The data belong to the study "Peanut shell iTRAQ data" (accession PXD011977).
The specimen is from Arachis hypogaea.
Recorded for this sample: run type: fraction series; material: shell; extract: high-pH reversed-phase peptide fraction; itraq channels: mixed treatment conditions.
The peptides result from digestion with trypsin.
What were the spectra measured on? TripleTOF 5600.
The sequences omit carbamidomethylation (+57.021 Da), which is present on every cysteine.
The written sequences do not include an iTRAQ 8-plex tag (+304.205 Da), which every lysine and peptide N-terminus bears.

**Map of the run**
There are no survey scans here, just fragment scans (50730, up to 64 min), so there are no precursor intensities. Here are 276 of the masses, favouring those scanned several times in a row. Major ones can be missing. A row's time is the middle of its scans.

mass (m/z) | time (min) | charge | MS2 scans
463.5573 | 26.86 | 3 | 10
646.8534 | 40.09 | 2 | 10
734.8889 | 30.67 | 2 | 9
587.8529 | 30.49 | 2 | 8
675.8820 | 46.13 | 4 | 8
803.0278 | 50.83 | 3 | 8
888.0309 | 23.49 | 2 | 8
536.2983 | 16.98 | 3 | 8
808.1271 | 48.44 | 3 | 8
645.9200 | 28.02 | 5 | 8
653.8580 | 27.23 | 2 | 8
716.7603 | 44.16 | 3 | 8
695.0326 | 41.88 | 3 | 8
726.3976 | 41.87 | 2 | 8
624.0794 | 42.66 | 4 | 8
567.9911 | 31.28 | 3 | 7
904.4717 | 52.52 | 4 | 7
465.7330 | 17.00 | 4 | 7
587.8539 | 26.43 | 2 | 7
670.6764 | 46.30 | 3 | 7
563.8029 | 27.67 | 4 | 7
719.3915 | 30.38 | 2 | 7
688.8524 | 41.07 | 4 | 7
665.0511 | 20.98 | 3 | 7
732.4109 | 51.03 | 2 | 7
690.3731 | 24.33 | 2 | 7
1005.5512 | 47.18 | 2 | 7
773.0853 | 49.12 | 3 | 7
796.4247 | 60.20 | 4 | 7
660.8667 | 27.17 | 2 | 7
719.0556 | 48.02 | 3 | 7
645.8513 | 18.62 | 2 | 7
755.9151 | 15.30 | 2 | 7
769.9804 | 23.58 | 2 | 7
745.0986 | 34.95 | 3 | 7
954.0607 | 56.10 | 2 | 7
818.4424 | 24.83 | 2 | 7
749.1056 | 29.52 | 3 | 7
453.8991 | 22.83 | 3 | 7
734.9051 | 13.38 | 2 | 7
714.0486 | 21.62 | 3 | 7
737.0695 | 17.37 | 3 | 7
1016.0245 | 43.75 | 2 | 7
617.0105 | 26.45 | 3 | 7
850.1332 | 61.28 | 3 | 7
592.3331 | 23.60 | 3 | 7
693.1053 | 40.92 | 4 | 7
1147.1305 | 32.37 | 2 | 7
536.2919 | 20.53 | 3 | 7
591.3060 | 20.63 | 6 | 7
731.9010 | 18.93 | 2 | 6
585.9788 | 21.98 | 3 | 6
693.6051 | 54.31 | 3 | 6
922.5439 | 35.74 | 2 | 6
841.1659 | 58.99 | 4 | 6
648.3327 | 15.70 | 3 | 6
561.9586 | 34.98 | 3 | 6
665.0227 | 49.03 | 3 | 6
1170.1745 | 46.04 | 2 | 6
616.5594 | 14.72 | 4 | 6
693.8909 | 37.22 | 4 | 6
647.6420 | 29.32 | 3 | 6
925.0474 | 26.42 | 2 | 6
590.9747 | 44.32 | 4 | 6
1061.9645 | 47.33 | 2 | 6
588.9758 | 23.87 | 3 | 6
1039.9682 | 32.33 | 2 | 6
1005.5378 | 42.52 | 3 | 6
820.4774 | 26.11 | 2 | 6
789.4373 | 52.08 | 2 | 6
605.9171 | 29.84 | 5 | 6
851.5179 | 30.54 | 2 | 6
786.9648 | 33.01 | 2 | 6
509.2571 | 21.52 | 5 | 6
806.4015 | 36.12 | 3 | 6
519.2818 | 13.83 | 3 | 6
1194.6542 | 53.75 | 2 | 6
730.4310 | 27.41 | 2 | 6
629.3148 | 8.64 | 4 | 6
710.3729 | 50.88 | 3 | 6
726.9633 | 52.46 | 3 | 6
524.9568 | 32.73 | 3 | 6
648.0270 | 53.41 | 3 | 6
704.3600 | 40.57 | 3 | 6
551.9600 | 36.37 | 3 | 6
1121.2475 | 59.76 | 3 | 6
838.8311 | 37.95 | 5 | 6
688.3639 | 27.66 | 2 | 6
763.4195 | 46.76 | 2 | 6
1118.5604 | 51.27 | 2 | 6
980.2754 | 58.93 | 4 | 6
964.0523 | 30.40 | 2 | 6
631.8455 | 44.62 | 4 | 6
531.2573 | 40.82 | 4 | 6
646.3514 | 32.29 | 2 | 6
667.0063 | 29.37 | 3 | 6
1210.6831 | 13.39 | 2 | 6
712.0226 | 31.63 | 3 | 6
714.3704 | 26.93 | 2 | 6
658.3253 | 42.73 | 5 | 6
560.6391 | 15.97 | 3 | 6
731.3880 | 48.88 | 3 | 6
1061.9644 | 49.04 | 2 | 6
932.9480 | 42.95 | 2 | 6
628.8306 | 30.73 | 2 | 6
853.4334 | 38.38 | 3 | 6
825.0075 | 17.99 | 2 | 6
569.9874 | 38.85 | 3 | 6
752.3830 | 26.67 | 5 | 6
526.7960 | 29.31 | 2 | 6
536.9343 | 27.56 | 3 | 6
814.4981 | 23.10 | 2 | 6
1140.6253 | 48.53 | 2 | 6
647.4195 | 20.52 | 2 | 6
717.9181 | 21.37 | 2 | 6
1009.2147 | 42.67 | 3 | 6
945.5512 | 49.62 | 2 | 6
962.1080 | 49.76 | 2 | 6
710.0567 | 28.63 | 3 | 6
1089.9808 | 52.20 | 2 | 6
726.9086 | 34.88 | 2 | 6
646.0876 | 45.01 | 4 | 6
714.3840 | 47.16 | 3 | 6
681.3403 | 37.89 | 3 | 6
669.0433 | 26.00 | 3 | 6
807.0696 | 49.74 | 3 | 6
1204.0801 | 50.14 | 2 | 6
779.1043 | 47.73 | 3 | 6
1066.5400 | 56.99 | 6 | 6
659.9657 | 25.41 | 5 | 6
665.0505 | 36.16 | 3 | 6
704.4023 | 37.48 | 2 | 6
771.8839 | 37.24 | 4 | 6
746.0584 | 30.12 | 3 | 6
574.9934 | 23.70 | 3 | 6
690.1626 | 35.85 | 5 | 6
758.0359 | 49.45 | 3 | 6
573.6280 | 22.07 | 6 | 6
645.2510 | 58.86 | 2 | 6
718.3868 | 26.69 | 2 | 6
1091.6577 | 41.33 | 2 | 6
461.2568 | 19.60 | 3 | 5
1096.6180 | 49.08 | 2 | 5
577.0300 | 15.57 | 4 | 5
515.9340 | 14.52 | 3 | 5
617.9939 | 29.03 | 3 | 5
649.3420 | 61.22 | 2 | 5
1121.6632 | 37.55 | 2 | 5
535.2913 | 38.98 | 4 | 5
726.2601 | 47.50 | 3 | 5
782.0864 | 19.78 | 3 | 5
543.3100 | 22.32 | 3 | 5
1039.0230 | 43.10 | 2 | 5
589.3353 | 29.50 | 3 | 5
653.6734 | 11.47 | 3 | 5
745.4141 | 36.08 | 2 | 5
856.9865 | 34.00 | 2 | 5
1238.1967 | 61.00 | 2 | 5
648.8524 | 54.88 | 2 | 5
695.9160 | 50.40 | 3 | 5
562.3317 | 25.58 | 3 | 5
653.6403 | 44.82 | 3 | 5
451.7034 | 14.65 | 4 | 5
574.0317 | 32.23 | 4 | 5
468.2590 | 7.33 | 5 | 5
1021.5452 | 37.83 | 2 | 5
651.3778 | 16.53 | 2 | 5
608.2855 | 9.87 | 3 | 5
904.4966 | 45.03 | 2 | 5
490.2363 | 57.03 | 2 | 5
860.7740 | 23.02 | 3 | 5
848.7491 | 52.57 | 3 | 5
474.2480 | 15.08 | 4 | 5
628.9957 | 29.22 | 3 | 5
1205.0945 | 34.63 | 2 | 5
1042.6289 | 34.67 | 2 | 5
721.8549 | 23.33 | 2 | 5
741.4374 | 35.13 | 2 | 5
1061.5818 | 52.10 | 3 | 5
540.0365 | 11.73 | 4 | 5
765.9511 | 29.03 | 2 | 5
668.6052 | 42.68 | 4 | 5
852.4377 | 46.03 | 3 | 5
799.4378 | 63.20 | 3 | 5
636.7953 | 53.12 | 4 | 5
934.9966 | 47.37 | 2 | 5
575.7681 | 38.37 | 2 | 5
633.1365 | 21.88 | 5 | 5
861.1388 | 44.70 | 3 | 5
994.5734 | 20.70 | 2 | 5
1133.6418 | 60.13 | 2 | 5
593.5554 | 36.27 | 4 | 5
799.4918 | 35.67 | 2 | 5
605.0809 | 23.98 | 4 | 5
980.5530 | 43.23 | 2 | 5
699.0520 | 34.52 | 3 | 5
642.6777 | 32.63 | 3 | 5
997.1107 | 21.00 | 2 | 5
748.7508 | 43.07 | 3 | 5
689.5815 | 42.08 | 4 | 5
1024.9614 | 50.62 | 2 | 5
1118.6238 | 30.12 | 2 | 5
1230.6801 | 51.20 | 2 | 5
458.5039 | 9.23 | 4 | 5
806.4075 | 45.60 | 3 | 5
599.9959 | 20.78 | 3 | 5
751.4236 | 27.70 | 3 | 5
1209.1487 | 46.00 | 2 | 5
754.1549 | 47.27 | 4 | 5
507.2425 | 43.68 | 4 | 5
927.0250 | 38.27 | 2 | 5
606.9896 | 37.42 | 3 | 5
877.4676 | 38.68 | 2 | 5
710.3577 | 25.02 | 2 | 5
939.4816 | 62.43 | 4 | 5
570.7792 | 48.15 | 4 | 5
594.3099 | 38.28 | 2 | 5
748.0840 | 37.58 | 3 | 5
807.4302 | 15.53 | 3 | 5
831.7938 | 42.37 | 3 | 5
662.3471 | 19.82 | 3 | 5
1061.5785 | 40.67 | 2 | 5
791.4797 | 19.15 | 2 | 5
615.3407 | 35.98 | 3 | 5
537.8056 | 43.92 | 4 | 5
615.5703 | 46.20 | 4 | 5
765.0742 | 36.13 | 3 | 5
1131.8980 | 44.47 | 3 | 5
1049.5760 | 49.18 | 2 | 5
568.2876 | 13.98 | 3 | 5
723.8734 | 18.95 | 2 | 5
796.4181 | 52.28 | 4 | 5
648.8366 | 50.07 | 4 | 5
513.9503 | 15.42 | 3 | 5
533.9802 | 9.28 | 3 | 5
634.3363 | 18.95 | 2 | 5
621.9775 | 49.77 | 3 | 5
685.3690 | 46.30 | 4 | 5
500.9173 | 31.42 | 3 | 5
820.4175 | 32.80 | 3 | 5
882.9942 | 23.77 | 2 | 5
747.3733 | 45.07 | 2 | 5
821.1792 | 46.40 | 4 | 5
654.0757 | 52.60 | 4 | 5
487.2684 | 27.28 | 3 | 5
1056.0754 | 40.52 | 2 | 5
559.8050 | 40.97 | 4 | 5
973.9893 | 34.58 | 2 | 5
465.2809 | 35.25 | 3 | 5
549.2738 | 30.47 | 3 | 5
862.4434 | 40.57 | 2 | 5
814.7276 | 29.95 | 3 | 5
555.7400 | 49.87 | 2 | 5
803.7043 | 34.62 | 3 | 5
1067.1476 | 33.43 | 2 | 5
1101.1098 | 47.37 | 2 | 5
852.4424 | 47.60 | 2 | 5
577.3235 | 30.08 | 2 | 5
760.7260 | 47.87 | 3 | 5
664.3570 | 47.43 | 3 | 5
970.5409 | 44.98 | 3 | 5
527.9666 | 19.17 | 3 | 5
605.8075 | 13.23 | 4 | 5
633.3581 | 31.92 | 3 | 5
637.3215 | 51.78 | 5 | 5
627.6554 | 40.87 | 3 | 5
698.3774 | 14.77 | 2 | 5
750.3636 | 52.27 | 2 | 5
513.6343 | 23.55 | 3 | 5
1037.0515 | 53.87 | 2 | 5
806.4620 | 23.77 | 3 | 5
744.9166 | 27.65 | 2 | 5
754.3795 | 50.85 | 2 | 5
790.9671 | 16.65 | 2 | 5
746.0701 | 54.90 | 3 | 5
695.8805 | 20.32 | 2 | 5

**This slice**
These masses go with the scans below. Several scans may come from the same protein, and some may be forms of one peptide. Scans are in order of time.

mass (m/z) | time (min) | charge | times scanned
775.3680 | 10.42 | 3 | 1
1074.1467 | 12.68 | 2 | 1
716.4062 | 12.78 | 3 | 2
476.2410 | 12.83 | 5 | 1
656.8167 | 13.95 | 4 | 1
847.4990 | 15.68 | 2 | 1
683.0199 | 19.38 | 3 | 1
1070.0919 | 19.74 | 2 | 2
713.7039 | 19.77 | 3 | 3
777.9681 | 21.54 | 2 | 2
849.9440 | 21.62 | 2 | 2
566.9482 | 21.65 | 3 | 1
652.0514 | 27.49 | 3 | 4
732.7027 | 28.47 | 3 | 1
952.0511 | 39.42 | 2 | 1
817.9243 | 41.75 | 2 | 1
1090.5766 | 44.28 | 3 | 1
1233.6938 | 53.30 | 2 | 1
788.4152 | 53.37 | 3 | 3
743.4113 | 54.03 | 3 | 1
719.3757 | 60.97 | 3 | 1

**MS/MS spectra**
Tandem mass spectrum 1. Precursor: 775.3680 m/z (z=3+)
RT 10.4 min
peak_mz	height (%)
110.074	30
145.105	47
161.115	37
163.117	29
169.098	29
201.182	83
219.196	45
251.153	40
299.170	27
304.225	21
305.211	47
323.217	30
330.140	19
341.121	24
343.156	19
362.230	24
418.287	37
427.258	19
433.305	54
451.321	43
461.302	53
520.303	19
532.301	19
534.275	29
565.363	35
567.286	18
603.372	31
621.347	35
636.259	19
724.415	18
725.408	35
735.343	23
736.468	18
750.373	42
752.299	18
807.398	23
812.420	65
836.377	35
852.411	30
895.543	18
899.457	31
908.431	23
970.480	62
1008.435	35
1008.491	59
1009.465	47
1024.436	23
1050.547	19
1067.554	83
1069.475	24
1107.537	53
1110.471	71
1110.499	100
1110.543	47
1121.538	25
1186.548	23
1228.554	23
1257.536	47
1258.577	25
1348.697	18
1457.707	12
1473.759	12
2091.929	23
Possible peptides: {"GVCETGSDFPASSCNK": "98%"}
Fragment annotation:
* 1110.499 = b_8
* 1067.554 = y_7
* 812.420 = y_4
* 970.480 = y_6
* 433.305 = a_2
* 461.302 = b_2
* 305.211 = cleaved tag
* 451.321 = y_1
* 750.373 = b_4
* 565.363 = y_2
* 899.457 = y_5
* 852.411 = y_13^2
* 534.275 = y_7^2
* 362.230 = b_1
* 908.431 = b_6

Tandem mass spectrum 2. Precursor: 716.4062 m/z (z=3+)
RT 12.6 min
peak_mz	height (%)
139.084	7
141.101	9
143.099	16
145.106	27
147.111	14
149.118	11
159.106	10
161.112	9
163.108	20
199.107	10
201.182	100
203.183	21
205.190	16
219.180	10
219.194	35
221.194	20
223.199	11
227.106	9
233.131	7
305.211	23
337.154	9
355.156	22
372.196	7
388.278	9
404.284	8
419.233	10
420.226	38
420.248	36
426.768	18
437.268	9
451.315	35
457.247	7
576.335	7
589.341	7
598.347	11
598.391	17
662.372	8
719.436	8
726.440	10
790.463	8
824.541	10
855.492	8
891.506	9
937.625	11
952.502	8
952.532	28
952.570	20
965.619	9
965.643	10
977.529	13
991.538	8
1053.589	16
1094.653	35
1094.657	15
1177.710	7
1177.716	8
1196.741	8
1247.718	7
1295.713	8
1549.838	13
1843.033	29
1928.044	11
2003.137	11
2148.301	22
Possible peptides: {"DKIETPEQFK": "99%"}
Fragment annotation:
* 451.315 = y_1
* 952.532 = y_5
* 305.211 = cleaved tag
* 355.156 = PEQ internal
* 426.768 = b_2^2
* 598.391 = y_2
* 1053.589 = y_6
* 1094.657 = b_4
* 1549.838 = b_8
* 937.625 = a_3
* 598.347 = b_5^2
* 726.440 = y_3
* 419.233 = y_4-H2O^2
* 824.541 = a_2
* 965.619 = b_3
* 855.492 = y_4
* 1295.713 = y_8
* 1177.710 = b_5-H2O
* 589.341 = b_5-H2O^2

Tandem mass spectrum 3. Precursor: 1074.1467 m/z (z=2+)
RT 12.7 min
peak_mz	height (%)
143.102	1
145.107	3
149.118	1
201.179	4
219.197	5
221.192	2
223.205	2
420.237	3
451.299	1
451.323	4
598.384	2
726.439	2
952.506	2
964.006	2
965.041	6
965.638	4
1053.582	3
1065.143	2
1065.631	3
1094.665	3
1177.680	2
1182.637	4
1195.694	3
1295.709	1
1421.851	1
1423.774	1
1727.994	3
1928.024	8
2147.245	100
The same neutral mass as scan 2, in a different charge state and at about the same time. Recurring here: that scan's b_3, b_4, y_1, y_2, y_3, y_6 and y_8.
Possible peptides: {"DKIETPEQFK": "99%"}
Fragment annotation:
* 2147.245 = precursor
* 965.638 = b_3
* 451.323 = y_1
* 1182.637 = y_7
* 1094.665 = b_4
* 420.237 = b_1
* 1065.631 = precursor-NH3^2
* 1195.694 = b_5
* 1727.994 = y_9
* 1053.582 = y_6
* 726.439 = y_3
* 1065.143 = precursor-H2O^2
* 598.384 = y_2
* 1295.709 = y_8

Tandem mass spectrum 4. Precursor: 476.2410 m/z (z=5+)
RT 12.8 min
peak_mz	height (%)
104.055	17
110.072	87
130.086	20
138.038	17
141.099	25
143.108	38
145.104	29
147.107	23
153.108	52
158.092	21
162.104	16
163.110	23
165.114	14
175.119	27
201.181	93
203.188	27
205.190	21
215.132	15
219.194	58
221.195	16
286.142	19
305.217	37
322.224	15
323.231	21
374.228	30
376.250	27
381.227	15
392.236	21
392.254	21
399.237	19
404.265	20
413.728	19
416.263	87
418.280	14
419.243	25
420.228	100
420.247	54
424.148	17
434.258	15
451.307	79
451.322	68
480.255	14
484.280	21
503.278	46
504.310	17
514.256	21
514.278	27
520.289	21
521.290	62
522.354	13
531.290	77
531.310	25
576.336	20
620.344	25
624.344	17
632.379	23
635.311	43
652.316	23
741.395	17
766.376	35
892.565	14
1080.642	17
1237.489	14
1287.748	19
Possible peptides: not identified

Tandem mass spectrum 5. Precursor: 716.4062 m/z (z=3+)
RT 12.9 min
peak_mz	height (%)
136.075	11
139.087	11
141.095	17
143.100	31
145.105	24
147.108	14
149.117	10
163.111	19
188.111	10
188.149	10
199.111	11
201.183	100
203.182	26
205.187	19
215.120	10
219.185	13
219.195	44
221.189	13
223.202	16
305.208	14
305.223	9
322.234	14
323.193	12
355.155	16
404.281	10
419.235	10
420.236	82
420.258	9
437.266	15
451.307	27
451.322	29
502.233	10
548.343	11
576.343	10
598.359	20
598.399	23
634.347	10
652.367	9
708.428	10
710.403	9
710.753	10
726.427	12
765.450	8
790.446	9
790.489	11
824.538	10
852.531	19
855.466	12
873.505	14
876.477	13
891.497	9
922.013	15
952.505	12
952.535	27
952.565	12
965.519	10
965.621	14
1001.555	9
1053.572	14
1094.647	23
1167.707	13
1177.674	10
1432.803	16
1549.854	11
Same precursor as scan 2 and at about the same time. Shared peaks include scan 2's b_3, b_4, b_5^2, b_8, y_1, y_3, y_5 and y_6.
Possible peptides: {"DKIETPEQFK": "99%"}
Fragment annotation:
* 420.236 = b_1
* 451.322 = y_1
* 952.535 = y_5
* 1094.647 = b_4
* 598.359 = b_5^2
* 852.531 = b_2
* 965.621 = b_3
* 1053.572 = y_6
* 305.208 = cleaved tag
* 726.427 = y_3
* 855.466 = y_4
* 1549.854 = b_8
* 708.428 = y_3-H2O
* 824.538 = a_2
* 1177.674 = b_5-H2O
* 419.235 = y_4-H2O^2
* 710.753 = precursor-NH3^3
* 710.403 = precursor-H2O^3

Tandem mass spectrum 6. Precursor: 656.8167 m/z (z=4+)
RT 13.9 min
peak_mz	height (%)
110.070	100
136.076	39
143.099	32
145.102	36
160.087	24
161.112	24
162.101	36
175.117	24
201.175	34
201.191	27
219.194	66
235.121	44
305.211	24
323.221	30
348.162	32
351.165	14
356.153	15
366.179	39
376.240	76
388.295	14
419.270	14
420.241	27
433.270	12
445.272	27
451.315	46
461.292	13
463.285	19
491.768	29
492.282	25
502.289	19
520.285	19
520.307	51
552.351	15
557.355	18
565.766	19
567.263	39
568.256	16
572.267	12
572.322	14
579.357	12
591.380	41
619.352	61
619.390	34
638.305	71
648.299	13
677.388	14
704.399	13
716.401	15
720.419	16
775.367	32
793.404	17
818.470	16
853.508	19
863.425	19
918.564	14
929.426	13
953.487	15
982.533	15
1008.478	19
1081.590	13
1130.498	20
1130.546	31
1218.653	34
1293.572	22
Possible peptides: {"ASGVPHEVHIYPGNSHAFMNR": "99%"}
Fragment annotation:
* 110.070 = immonium H
* 638.305 = y_5
* 520.307 = b_3
* 136.076 = immonium Y
* 366.179 = HEV internal
* 567.263 = y_4
* 1218.653 = b_9
* 775.367 = y_6
* 491.768 = b_7^2
* 445.272 = b_2-H2O
* 175.117 = y_1
* 305.211 = cleaved tag
* 1293.572 = y_11
* 1130.498 = y_10
* 463.285 = b_2
* 565.766 = y_10^2
* 502.289 = b_3-H2O
* 356.153 = PGNS internal
* 982.533 = b_7
* 1081.590 = b_8

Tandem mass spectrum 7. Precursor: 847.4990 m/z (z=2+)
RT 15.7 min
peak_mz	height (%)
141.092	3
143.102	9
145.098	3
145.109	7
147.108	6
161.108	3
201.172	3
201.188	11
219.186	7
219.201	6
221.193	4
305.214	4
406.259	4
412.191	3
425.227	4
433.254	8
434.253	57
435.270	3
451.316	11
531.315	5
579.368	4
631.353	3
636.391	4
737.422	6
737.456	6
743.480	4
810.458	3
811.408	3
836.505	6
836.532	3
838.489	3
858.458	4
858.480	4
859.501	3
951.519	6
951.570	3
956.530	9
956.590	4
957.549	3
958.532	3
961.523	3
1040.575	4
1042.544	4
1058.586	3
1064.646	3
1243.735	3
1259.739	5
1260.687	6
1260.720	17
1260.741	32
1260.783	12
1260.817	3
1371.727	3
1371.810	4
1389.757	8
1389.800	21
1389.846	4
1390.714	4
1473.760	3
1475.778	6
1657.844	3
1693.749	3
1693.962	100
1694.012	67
Possible peptides: {"EPVLDVTGQK": "99%"}
Fragment annotation:
* 434.253 = b_1
* 1260.741 = y_9
* 451.316 = y_1
* 836.505 = y_5
* 737.456 = y_4
* 951.519 = y_6
* 531.315 = b_2
* 1040.575 = b_7-H2O
* 579.368 = y_2
* 858.480 = b_5
* 406.259 = a_1
* 636.391 = y_3
* 1058.586 = b_7
* 1243.735 = y_9-NH3
* 838.489 = precursor-H2O^2
* 957.549 = b_6
* 1064.646 = y_7

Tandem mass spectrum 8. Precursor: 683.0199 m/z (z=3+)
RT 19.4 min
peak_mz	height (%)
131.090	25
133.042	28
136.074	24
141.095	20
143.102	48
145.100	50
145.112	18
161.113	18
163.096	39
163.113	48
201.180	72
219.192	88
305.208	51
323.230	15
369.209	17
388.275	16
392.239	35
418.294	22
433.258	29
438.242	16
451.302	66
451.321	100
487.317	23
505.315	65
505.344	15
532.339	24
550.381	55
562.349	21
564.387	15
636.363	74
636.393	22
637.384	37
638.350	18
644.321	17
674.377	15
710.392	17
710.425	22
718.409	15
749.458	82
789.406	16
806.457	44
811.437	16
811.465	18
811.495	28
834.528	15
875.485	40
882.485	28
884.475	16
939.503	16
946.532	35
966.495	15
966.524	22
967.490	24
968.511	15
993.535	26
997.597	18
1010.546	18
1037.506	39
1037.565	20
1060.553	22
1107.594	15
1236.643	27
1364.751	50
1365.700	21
Possible peptides: {"SIMLGCAQATCVK": "99%"}
Fragment annotation:
* 451.321 = y_1
* 749.458 = b_4
* 636.363 = b_3
* 505.315 = b_2
* 550.381 = y_2
* 305.208 = cleaved tag
* 806.457 = b_5
* 392.239 = b_1
* 882.485 = y_5
* 133.042 = immonium C(cam)
* 1236.643 = b_9
* 993.535 = y_6-NH3
* 487.317 = b_2-H2O
* 710.425 = y_3
* 811.465 = y_4
* 1010.546 = y_6
* 966.495 = b_6

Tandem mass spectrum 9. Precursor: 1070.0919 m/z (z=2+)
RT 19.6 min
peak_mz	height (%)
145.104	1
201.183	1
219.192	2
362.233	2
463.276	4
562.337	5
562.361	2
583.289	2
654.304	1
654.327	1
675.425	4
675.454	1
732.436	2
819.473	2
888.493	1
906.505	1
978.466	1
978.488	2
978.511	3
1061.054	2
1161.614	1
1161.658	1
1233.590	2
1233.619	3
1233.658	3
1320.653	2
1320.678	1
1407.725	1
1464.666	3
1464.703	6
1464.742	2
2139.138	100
Possible peptides: {"GTVIGSSPSAPQVASFSSR": "99%"}
Fragment annotation:
* 2139.138 = precursor
* 1464.703 = y_15
* 675.425 = b_4
* 463.276 = b_2
* 1233.619 = y_12
* 978.511 = y_9
* 362.233 = b_1
* 562.361 = b_3
* 819.473 = b_6
* 1061.054 = precursor-H2O^2
* 1320.653 = y_13
* 583.289 = y_5
* 1161.658 = b_10
* 906.505 = b_7
* 888.493 = b_7-H2O
* 654.327 = y_6

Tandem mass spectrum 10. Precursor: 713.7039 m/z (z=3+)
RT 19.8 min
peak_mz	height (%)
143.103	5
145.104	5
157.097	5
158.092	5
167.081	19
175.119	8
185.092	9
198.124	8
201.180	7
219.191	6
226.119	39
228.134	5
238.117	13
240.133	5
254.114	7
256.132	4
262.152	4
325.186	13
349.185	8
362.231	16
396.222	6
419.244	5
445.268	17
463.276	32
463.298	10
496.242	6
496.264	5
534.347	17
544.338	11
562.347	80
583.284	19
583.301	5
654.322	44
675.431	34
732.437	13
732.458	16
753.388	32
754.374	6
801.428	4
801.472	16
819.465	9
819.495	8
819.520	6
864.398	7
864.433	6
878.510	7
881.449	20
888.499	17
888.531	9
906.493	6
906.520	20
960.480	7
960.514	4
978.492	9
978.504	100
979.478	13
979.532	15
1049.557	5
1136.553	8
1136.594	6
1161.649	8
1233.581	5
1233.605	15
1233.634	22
The same neutral mass as scan 9, at another charge and at about the same time. The peaks in common include that scan's b_3, b_4, b_7, b_10, y_5, y_6, y_9 and y_12.
Possible peptides: {"GTVIGSSPSAPQVASFSSR": "99%"}
Fragment annotation:
* 978.504 = y_9
* 562.347 = b_3
* 654.322 = y_6
* 226.119 = PQ internal
* 675.431 = b_4
* 463.276 = b_2
* 753.388 = y_7
* 1233.634 = y_12
* 906.520 = b_7
* 881.449 = y_8
* 583.284 = y_5
* 167.081 = SP-H2O internal
* 534.347 = a_3
* 445.268 = b_2-H2O
* 888.499 = b_7-H2O
* 801.472 = b_6-H2O
* 732.458 = b_5
* 362.231 = b_1
* 325.186 = PQV internal
* 238.117 = PSA-H2O internal
* 544.338 = b_3-H2O
* 185.092 = SP internal
* 819.495 = b_6
* 349.185 = y_3
* 1161.649 = b_10
* 198.124 = PQ-CO internal
* 175.119 = y_1
* 1136.553 = y_11
* 960.480 = y_9-H2O
* 864.433 = y_8-NH3
* 396.222 = APQV internal
* 496.242 = y_4
* 157.097 = SP-CO internal
* 228.134 = QV internal
* 158.092 = y_1-NH3
* 1049.557 = y_10
* 262.152 = y_2
* 256.132 = PSA internal

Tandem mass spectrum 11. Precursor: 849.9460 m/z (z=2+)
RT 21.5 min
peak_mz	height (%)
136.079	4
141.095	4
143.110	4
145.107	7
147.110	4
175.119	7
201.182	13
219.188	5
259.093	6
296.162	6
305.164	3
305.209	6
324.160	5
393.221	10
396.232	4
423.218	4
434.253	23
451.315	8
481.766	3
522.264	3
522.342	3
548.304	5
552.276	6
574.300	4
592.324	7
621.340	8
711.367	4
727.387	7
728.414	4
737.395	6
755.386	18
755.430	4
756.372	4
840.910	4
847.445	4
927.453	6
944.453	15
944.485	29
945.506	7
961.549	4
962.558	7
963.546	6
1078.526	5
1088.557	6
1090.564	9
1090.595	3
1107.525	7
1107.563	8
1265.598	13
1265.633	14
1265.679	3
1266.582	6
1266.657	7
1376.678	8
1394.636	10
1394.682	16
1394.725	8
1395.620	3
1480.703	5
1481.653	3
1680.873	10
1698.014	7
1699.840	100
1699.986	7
Possible peptides: {"EGTYPPEVEAFR": "99%"}
Fragment annotation:
* 944.485 = y_8
* 434.253 = b_1
* 755.386 = b_4
* 1265.633 = y_11
* 393.221 = y_3
* 1107.563 = y_9
* 621.340 = y_5
* 592.324 = b_3
* 175.119 = y_1
* 727.387 = a_4
* 927.453 = y_8-NH3
* 1078.526 = b_7
* 847.445 = y_7
* 305.164 = y_2-NH3
* 522.264 = y_4

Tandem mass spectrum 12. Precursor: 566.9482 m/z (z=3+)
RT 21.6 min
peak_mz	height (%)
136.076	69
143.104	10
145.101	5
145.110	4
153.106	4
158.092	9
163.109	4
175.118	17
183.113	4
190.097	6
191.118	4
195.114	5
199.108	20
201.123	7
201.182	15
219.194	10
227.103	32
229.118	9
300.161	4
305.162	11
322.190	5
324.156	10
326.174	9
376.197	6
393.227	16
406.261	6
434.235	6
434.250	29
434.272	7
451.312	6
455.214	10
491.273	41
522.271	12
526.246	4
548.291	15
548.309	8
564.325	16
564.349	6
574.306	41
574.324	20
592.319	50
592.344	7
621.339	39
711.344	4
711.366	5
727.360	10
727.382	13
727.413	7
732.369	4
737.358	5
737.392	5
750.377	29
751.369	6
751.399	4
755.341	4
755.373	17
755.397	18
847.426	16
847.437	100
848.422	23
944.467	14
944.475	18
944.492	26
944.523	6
The same neutral mass as scan 11, at another charge and at about the same time. Shared peaks include that scan's b_3, b_4, y_1, y_3, y_4, y_5, y_7 and y_8.
Possible peptides: {"EGTYPPEVEAFR": "99%"}
Fragment annotation:
* 136.076 = immonium Y
* 592.319 = b_3
* 574.306 = b_3-H2O
* 491.273 = b_2
* 621.339 = y_5
* 227.103 = PE internal
* 434.250 = b_1
* 750.377 = y_6
* 199.108 = PE-CO internal
* 755.397 = b_4
* 944.475 = y_8
* 175.118 = y_1
* 393.227 = y_3
* 847.426 = y_7
* 564.325 = a_3
* 522.271 = y_4
* 305.162 = y_2-NH3
* 455.214 = PEVE internal
* 324.156 = PPE internal
* 158.092 = y_1-NH3
* 229.118 = EV internal
* 201.123 = EV-CO internal
* 406.261 = a_1
* 376.197 = y_3-NH3
* 322.190 = y_2
* 195.114 = PP internal
* 732.369 = y_6-H2O
* 526.246 = PEVEA internal

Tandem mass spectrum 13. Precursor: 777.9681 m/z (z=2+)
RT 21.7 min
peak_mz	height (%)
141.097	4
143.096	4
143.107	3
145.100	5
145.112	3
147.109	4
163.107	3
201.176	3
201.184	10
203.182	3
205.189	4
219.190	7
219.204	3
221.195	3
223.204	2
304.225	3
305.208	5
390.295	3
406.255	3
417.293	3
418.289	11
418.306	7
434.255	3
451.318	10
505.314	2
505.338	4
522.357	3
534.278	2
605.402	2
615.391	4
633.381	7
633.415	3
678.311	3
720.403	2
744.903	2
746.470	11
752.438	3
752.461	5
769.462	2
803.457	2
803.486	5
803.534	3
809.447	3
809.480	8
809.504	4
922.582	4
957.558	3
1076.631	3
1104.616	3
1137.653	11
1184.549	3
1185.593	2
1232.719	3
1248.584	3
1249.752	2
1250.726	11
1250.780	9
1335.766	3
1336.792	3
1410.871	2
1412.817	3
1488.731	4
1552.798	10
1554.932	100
Possible peptides: {"ISQLGPGFK": "99%"}
Fragment annotation:
* 1554.932 = precursor
* 418.289 = b_1
* 746.470 = b_4
* 1137.653 = y_8
* 451.318 = y_1
* 809.480 = y_5
* 633.381 = b_3
* 803.486 = b_5
* 752.461 = y_4
* 922.582 = y_6
* 505.338 = b_2
* 1104.616 = b_8
* 957.558 = b_7
* 1076.631 = a_8
* 390.295 = a_1
* 605.402 = a_3
* 769.462 = precursor-NH3^2

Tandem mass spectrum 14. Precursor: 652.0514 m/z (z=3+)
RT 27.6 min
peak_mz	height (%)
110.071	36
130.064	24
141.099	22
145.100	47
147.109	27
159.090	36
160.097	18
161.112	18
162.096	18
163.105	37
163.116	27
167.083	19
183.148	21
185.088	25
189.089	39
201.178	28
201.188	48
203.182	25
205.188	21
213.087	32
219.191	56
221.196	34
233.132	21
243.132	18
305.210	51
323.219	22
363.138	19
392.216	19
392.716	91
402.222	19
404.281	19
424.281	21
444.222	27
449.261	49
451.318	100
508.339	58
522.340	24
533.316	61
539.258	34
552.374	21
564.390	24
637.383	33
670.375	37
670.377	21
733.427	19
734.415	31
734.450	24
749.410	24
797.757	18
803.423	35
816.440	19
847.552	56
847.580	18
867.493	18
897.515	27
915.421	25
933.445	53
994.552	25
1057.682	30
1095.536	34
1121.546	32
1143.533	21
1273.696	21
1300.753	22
Possible peptides: {"IDHNLPLPSVLK": "99%"}
Fragment annotation:
* 451.318 = y_1
* 392.716 = b_4^2
* 533.316 = b_2
* 847.552 = y_5
* 305.210 = cleaved tag
* 449.261 = b_5^2
* 110.071 = immonium H
* 1057.682 = y_7
* 897.515 = b_5
* 994.552 = b_6
* 1273.696 = b_9-H2O
* 424.281 = y_5^2
* 670.377 = b_3

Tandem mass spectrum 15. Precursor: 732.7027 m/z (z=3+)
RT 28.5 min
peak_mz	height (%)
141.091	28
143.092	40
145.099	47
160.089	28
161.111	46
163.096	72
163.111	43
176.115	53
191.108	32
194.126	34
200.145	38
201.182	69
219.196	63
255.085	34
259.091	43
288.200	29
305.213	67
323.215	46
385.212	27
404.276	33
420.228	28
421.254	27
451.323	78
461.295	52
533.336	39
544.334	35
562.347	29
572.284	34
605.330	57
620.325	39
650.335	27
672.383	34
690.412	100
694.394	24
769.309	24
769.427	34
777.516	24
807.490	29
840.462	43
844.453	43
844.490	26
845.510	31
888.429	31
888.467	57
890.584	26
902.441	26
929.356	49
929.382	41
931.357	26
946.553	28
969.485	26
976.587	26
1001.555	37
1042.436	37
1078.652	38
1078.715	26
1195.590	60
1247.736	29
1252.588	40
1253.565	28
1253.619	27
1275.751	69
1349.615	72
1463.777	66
Possible peptides: {"WNPGEIPEEAPPDSVVR": "90%"}
Fragment annotation:
* 305.213 = cleaved tag
* 1195.590 = y_11
* 605.330 = b_2
* 888.467 = b_5
* 840.462 = y_8
* 1001.555 = b_6
* 769.427 = y_7
* 385.212 = y_7^2
* 969.485 = y_9

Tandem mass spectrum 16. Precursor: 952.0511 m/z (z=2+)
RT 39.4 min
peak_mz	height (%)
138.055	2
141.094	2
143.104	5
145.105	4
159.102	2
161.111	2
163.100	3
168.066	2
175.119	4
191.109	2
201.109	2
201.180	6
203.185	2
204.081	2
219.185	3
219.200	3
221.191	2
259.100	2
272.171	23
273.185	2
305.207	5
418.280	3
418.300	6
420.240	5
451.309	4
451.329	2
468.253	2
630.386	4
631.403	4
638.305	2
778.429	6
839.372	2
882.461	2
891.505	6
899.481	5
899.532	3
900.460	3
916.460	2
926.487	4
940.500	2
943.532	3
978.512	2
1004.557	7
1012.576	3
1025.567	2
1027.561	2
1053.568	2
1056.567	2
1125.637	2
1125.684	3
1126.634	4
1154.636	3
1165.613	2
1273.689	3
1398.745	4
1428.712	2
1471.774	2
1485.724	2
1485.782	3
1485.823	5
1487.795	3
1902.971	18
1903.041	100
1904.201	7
Possible peptides: {"LSGTDLLPGDVVSIGR": "90%"}
Fragment annotation:
* 891.505 = b_6
* 778.429 = b_5
* 418.300 = b_1
* 899.481 = y_9
* 1398.745 = y_14
* 630.386 = y_6
* 175.119 = y_1
* 943.532 = precursor-NH3^2
* 1273.689 = b_10
* 1012.576 = y_10
* 1485.782 = y_15
* 1125.684 = y_11
* 882.461 = y_9-NH3

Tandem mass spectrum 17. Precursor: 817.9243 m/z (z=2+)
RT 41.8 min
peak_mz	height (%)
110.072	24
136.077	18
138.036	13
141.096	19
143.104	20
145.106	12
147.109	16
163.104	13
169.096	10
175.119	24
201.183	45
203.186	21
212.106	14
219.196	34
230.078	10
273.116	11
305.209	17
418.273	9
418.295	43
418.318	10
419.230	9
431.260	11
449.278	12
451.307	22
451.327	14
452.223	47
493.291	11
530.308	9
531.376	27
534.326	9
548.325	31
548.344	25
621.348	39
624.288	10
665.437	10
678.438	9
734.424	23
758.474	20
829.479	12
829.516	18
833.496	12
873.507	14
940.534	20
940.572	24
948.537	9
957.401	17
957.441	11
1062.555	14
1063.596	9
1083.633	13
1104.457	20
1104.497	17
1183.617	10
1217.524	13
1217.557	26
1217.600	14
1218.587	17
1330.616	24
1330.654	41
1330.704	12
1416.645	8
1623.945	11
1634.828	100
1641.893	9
Possible peptides: {"LLFGFEGDNYR": "99%"}
Fragment annotation:
* 452.223 = y_3
* 418.295 = b_1
* 531.376 = b_2
* 1217.557 = y_10
* 175.119 = y_1
* 1104.457 = y_9
* 136.077 = immonium Y
* 957.401 = y_8
* 305.209 = cleaved tag
* 1183.617 = b_8
* 678.438 = b_3

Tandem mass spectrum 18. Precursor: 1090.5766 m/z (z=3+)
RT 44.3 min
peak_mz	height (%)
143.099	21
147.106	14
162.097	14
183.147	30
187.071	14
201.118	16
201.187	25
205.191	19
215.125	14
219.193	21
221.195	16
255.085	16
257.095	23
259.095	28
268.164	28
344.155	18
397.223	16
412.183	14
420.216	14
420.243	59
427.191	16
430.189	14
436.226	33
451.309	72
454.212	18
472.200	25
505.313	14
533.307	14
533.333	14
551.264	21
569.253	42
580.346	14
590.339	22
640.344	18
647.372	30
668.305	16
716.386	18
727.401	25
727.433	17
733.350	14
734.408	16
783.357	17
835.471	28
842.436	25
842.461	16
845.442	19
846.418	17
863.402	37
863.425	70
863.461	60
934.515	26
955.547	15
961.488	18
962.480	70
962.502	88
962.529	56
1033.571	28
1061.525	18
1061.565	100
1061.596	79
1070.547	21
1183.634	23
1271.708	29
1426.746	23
Possible peptides: {"DLGGSEVVPLGEGDVDGGELDLDFEK": "99%"}
Fragment annotation:
* 1061.565 = b_8
* 962.502 = b_7
* 863.425 = b_6
* 420.243 = b_1
* 647.372 = b_4
* 1271.708 = b_10
* 268.164 = PLG internal
* 934.515 = a_7
* 1426.746 = y_10
* 1183.634 = y_7
* 590.339 = b_3
* 1070.547 = y_6
* 845.442 = b_6-H2O
* 716.386 = b_5-H2O
* 727.433 = y_3
* 734.408 = b_5
* 842.461 = y_4
* 955.547 = y_5
* 533.333 = b_2

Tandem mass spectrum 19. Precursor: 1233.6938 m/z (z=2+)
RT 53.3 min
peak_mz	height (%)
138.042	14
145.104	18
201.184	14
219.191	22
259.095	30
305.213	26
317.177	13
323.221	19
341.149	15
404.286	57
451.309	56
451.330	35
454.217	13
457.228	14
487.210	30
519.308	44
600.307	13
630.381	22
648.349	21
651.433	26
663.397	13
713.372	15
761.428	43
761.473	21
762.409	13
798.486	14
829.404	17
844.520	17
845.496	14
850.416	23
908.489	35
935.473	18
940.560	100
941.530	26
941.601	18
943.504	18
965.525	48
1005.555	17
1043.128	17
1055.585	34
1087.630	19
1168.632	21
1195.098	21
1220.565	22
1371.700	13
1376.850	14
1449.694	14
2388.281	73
Possible peptides: {"VDEIFGPINESYFSIK": "99%"}
Fragment annotation:
* 404.286 = b_1
* 451.309 = y_1
* 965.525 = b_6
* 519.308 = b_2
* 761.428 = b_4
* 908.489 = b_5
* 305.213 = cleaved tag
* 651.433 = y_3
* 648.349 = b_3

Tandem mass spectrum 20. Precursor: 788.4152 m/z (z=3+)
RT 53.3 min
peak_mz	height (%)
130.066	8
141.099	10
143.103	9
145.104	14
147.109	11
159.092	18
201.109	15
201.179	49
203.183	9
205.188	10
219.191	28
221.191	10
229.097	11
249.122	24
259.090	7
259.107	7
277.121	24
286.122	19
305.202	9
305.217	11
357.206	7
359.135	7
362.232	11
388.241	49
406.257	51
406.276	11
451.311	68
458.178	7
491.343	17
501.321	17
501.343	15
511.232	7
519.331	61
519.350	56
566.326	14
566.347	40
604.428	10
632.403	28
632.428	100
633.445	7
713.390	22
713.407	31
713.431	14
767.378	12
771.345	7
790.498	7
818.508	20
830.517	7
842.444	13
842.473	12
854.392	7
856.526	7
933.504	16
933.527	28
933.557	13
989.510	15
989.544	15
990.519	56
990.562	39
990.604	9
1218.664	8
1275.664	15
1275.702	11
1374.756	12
Possible peptides: {"TIIWN(+0.98)GPMGVFEFDK": "99%"}
Fragment annotation:
* 632.428 = b_3
* 451.311 = y_1
* 519.350 = b_2
* 406.257 = b_1
* 566.347 = y_2
* 990.562 = b_6
* 713.407 = y_3
* 933.527 = b_5
* 818.508 = b_4
* 286.122 = GPM internal
* 159.092 = immonium W
* 491.343 = a_2
* 501.343 = b_2-H2O
* 989.510 = y_5
* 1275.664 = b_9
* 842.444 = y_4
* 1374.756 = b_10
* 604.428 = a_3
* 1218.664 = b_8
* 359.135 = WN(+0.98)G internal
* 357.206 = y_3^2

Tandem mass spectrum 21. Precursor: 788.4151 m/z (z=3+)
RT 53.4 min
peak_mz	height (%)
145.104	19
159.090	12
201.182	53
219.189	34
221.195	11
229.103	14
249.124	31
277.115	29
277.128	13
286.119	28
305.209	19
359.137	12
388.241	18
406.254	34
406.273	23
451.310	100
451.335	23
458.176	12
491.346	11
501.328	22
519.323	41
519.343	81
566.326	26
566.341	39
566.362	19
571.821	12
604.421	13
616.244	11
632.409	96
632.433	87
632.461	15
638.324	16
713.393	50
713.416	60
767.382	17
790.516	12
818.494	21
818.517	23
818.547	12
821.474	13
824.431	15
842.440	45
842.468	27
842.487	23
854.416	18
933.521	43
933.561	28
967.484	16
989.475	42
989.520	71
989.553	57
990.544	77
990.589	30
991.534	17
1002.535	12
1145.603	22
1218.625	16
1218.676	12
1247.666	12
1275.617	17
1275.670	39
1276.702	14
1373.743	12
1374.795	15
The same precursor as scan 20 and at about the same time. The peaks in common include scan 20's b_4, b_5, b_6, b_9, y_1, y_2, y_3 and y_5.
Possible peptides: {"TIIWN(+0.98)GPMGVFEFDK": "99%"}
Fragment annotation:
* 451.310 = y_1
* 632.433 = b_3
* 519.343 = b_2
* 990.544 = b_6
* 989.520 = y_5
* 713.416 = y_3
* 933.521 = b_5
* 1275.670 = b_9
* 566.341 = y_2
* 406.254 = b_1
* 249.124 = FE-CO internal
* 277.115 = FE internal
* 286.119 = GPM internal
* 842.468 = y_4
* 818.517 = b_4
* 501.328 = b_2-H2O
* 1145.603 = y_7
* 305.209 = cleaved tag
* 824.431 = y_4-H2O
* 159.090 = immonium W
* 1247.666 = a_9
* 491.346 = a_2

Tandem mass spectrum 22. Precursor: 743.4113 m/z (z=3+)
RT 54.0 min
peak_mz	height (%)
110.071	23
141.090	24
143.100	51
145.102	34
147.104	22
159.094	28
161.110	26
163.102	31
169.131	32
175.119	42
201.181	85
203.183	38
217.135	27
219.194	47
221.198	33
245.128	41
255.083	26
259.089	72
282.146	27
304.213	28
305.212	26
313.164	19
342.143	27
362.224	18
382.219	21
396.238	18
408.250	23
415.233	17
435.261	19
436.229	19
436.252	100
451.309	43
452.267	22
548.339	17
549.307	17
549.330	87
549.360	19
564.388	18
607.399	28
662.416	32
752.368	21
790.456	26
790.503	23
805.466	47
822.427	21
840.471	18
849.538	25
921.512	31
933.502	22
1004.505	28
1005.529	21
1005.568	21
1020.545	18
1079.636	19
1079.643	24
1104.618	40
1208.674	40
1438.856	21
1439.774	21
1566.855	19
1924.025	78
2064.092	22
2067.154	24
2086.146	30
Possible peptides: {"MLIQMVETELEKR": "99%"}
Fragment annotation:
* 436.252 = b_1
* 549.330 = b_2
* 175.119 = y_1
* 1208.674 = y_7
* 662.416 = b_3
* 921.512 = b_5
* 304.213 = y_2^2
* 305.212 = cleaved tag
* 849.538 = y_4
* 408.250 = a_1
* 1566.855 = y_10
* 1079.636 = y_6
* 840.471 = y_11^2

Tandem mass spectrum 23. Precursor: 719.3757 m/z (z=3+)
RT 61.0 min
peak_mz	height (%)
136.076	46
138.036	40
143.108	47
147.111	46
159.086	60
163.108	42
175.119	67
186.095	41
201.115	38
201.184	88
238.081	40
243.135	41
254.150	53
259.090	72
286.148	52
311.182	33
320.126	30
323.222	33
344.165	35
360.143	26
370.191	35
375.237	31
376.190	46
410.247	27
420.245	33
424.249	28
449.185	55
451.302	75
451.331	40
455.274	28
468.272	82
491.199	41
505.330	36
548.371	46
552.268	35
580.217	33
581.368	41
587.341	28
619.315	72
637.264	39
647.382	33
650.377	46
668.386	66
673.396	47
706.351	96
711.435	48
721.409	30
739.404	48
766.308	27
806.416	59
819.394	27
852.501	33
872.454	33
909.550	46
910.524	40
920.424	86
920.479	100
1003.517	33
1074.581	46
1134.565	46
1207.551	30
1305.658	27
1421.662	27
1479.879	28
Possible peptides: {"YLSAIGIDVSCALNSLR": "99%"}
Fragment annotation:
* 920.479 = y_8
* 468.272 = b_1
* 175.119 = y_1
* 668.386 = b_3
* 673.396 = y_6
* 650.377 = b_3-H2O
* 909.550 = b_6
* 1134.565 = y_10
* 136.076 = immonium Y
* 581.368 = b_2
* 852.501 = b_5
* 375.237 = y_3
* 721.409 = b_4-H2O

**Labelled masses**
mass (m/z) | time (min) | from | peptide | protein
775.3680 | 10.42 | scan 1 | GVCETGSDFPASSCNK | Subtilisin-like protease SBT1.4 (A0A444XH30)
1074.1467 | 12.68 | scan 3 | DKIETPEQFK | Phosphofructokinase domain-containing protein (A0A445AXV1)
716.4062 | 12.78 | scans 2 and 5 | DKIETPEQFK | Phosphofructokinase domain-containing protein (A0A445AXV1)
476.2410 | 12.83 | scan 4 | unlabelled | -
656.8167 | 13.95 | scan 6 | ASGVPHEVHIYPGNSHAFMNR | Dienelactone hydrolase domain-containing protein (A0A445A5Z7)
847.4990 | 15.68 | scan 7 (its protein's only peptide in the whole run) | EPVLDVTGQK | Uncharacterized protein (A0A445D4A2) (rests on one peptide)
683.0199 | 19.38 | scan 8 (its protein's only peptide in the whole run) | SIMLGCAQATCVK | SCP domain-containing protein (A0A445APP9) (rests on one peptide)
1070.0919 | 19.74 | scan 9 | GTVIGSSPSAPQVASFSSR | Subtilisin-like protease SBT1.4 (A0A444XH30)
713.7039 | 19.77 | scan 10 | GTVIGSSPSAPQVASFSSR | Subtilisin-like protease SBT1.4 (A0A444XH30)
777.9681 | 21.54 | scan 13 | ISQLGPGFK | Dienelactone hydrolase domain-containing protein (A0A445A5Z7)
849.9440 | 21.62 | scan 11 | EGTYPPEVEAFR | NAD(P)H dehydrogenase (quinone) (A0A445CZQ9)
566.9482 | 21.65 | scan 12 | EGTYPPEVEAFR | NAD(P)H dehydrogenase (quinone) (A0A445CZQ9)
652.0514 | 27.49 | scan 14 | IDHNLPLPSVLK | Phosphofructokinase domain-containing protein (A0A445AXV1)
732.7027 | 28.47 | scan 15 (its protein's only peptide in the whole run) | WNPGEIPEEAPPDSVVR | C3H1-type domain-containing protein (A0A445A7A7) (rests on one peptide)
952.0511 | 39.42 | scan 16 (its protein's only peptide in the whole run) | LSGTDLLPGDVVSIGR | Manganese-transporting ATPase PDR2 (A0A445C1J5) (rests on one peptide)
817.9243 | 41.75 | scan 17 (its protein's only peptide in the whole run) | LLFGFEGDNYR | NADH:ubiquinone oxidoreductase intermediate-associated protein 30 domain-containing protein (A0A444XBU1) (rests on one peptide)
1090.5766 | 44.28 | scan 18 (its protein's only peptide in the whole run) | DLGGSEVVPLGEGDVDGGELDLDFEK | tRNA 4-demethylwyosine synthase (AdoMet-dependent) (A0A445DLK4) (rests on one peptide)
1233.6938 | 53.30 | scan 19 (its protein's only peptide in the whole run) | VDEIFGPINESYFSIK | H/ACA ribonucleoprotein complex subunit (A0A445CT06) (rests on one peptide)
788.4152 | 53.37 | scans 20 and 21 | TIIWN(+0.98)GPMGVFEFDK | Phosphoglycerate kinase (A0A445CEI5)
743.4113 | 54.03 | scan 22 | MLIQMVETELEKR | Phosphofructokinase domain-containing protein (A0A445AXV1)
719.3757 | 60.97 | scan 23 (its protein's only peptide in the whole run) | YLSAIGIDVSCALNSLR | Mannose-P-dolichol utilization defect 1 protein homolog (A0A444YWD9) (rests on one peptide)

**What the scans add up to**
- Scans 1, 9 and 10: 2 peptides of Subtilisin-like protease SBT1.4 (Ahy_B09g095895, A0A444XH30). These scans cover residues 173-188 and 484-502 of its 783 residues.
- Scans 2, 3, 5, 14 and 22: 3 peptides of Phosphofructokinase domain-containing protein (Ahy_B01g056073, A0A445AXV1). These scans cover residues 37-48, 171-180 and 309-321 of its 477 residues.
- Scans 6 and 13: 2 peptides of Dienelactone hydrolase domain-containing protein (Ahy_B03g067178, A0A445A5Z7). These scans cover residues 84-92 and 215-235 of its 273 residues.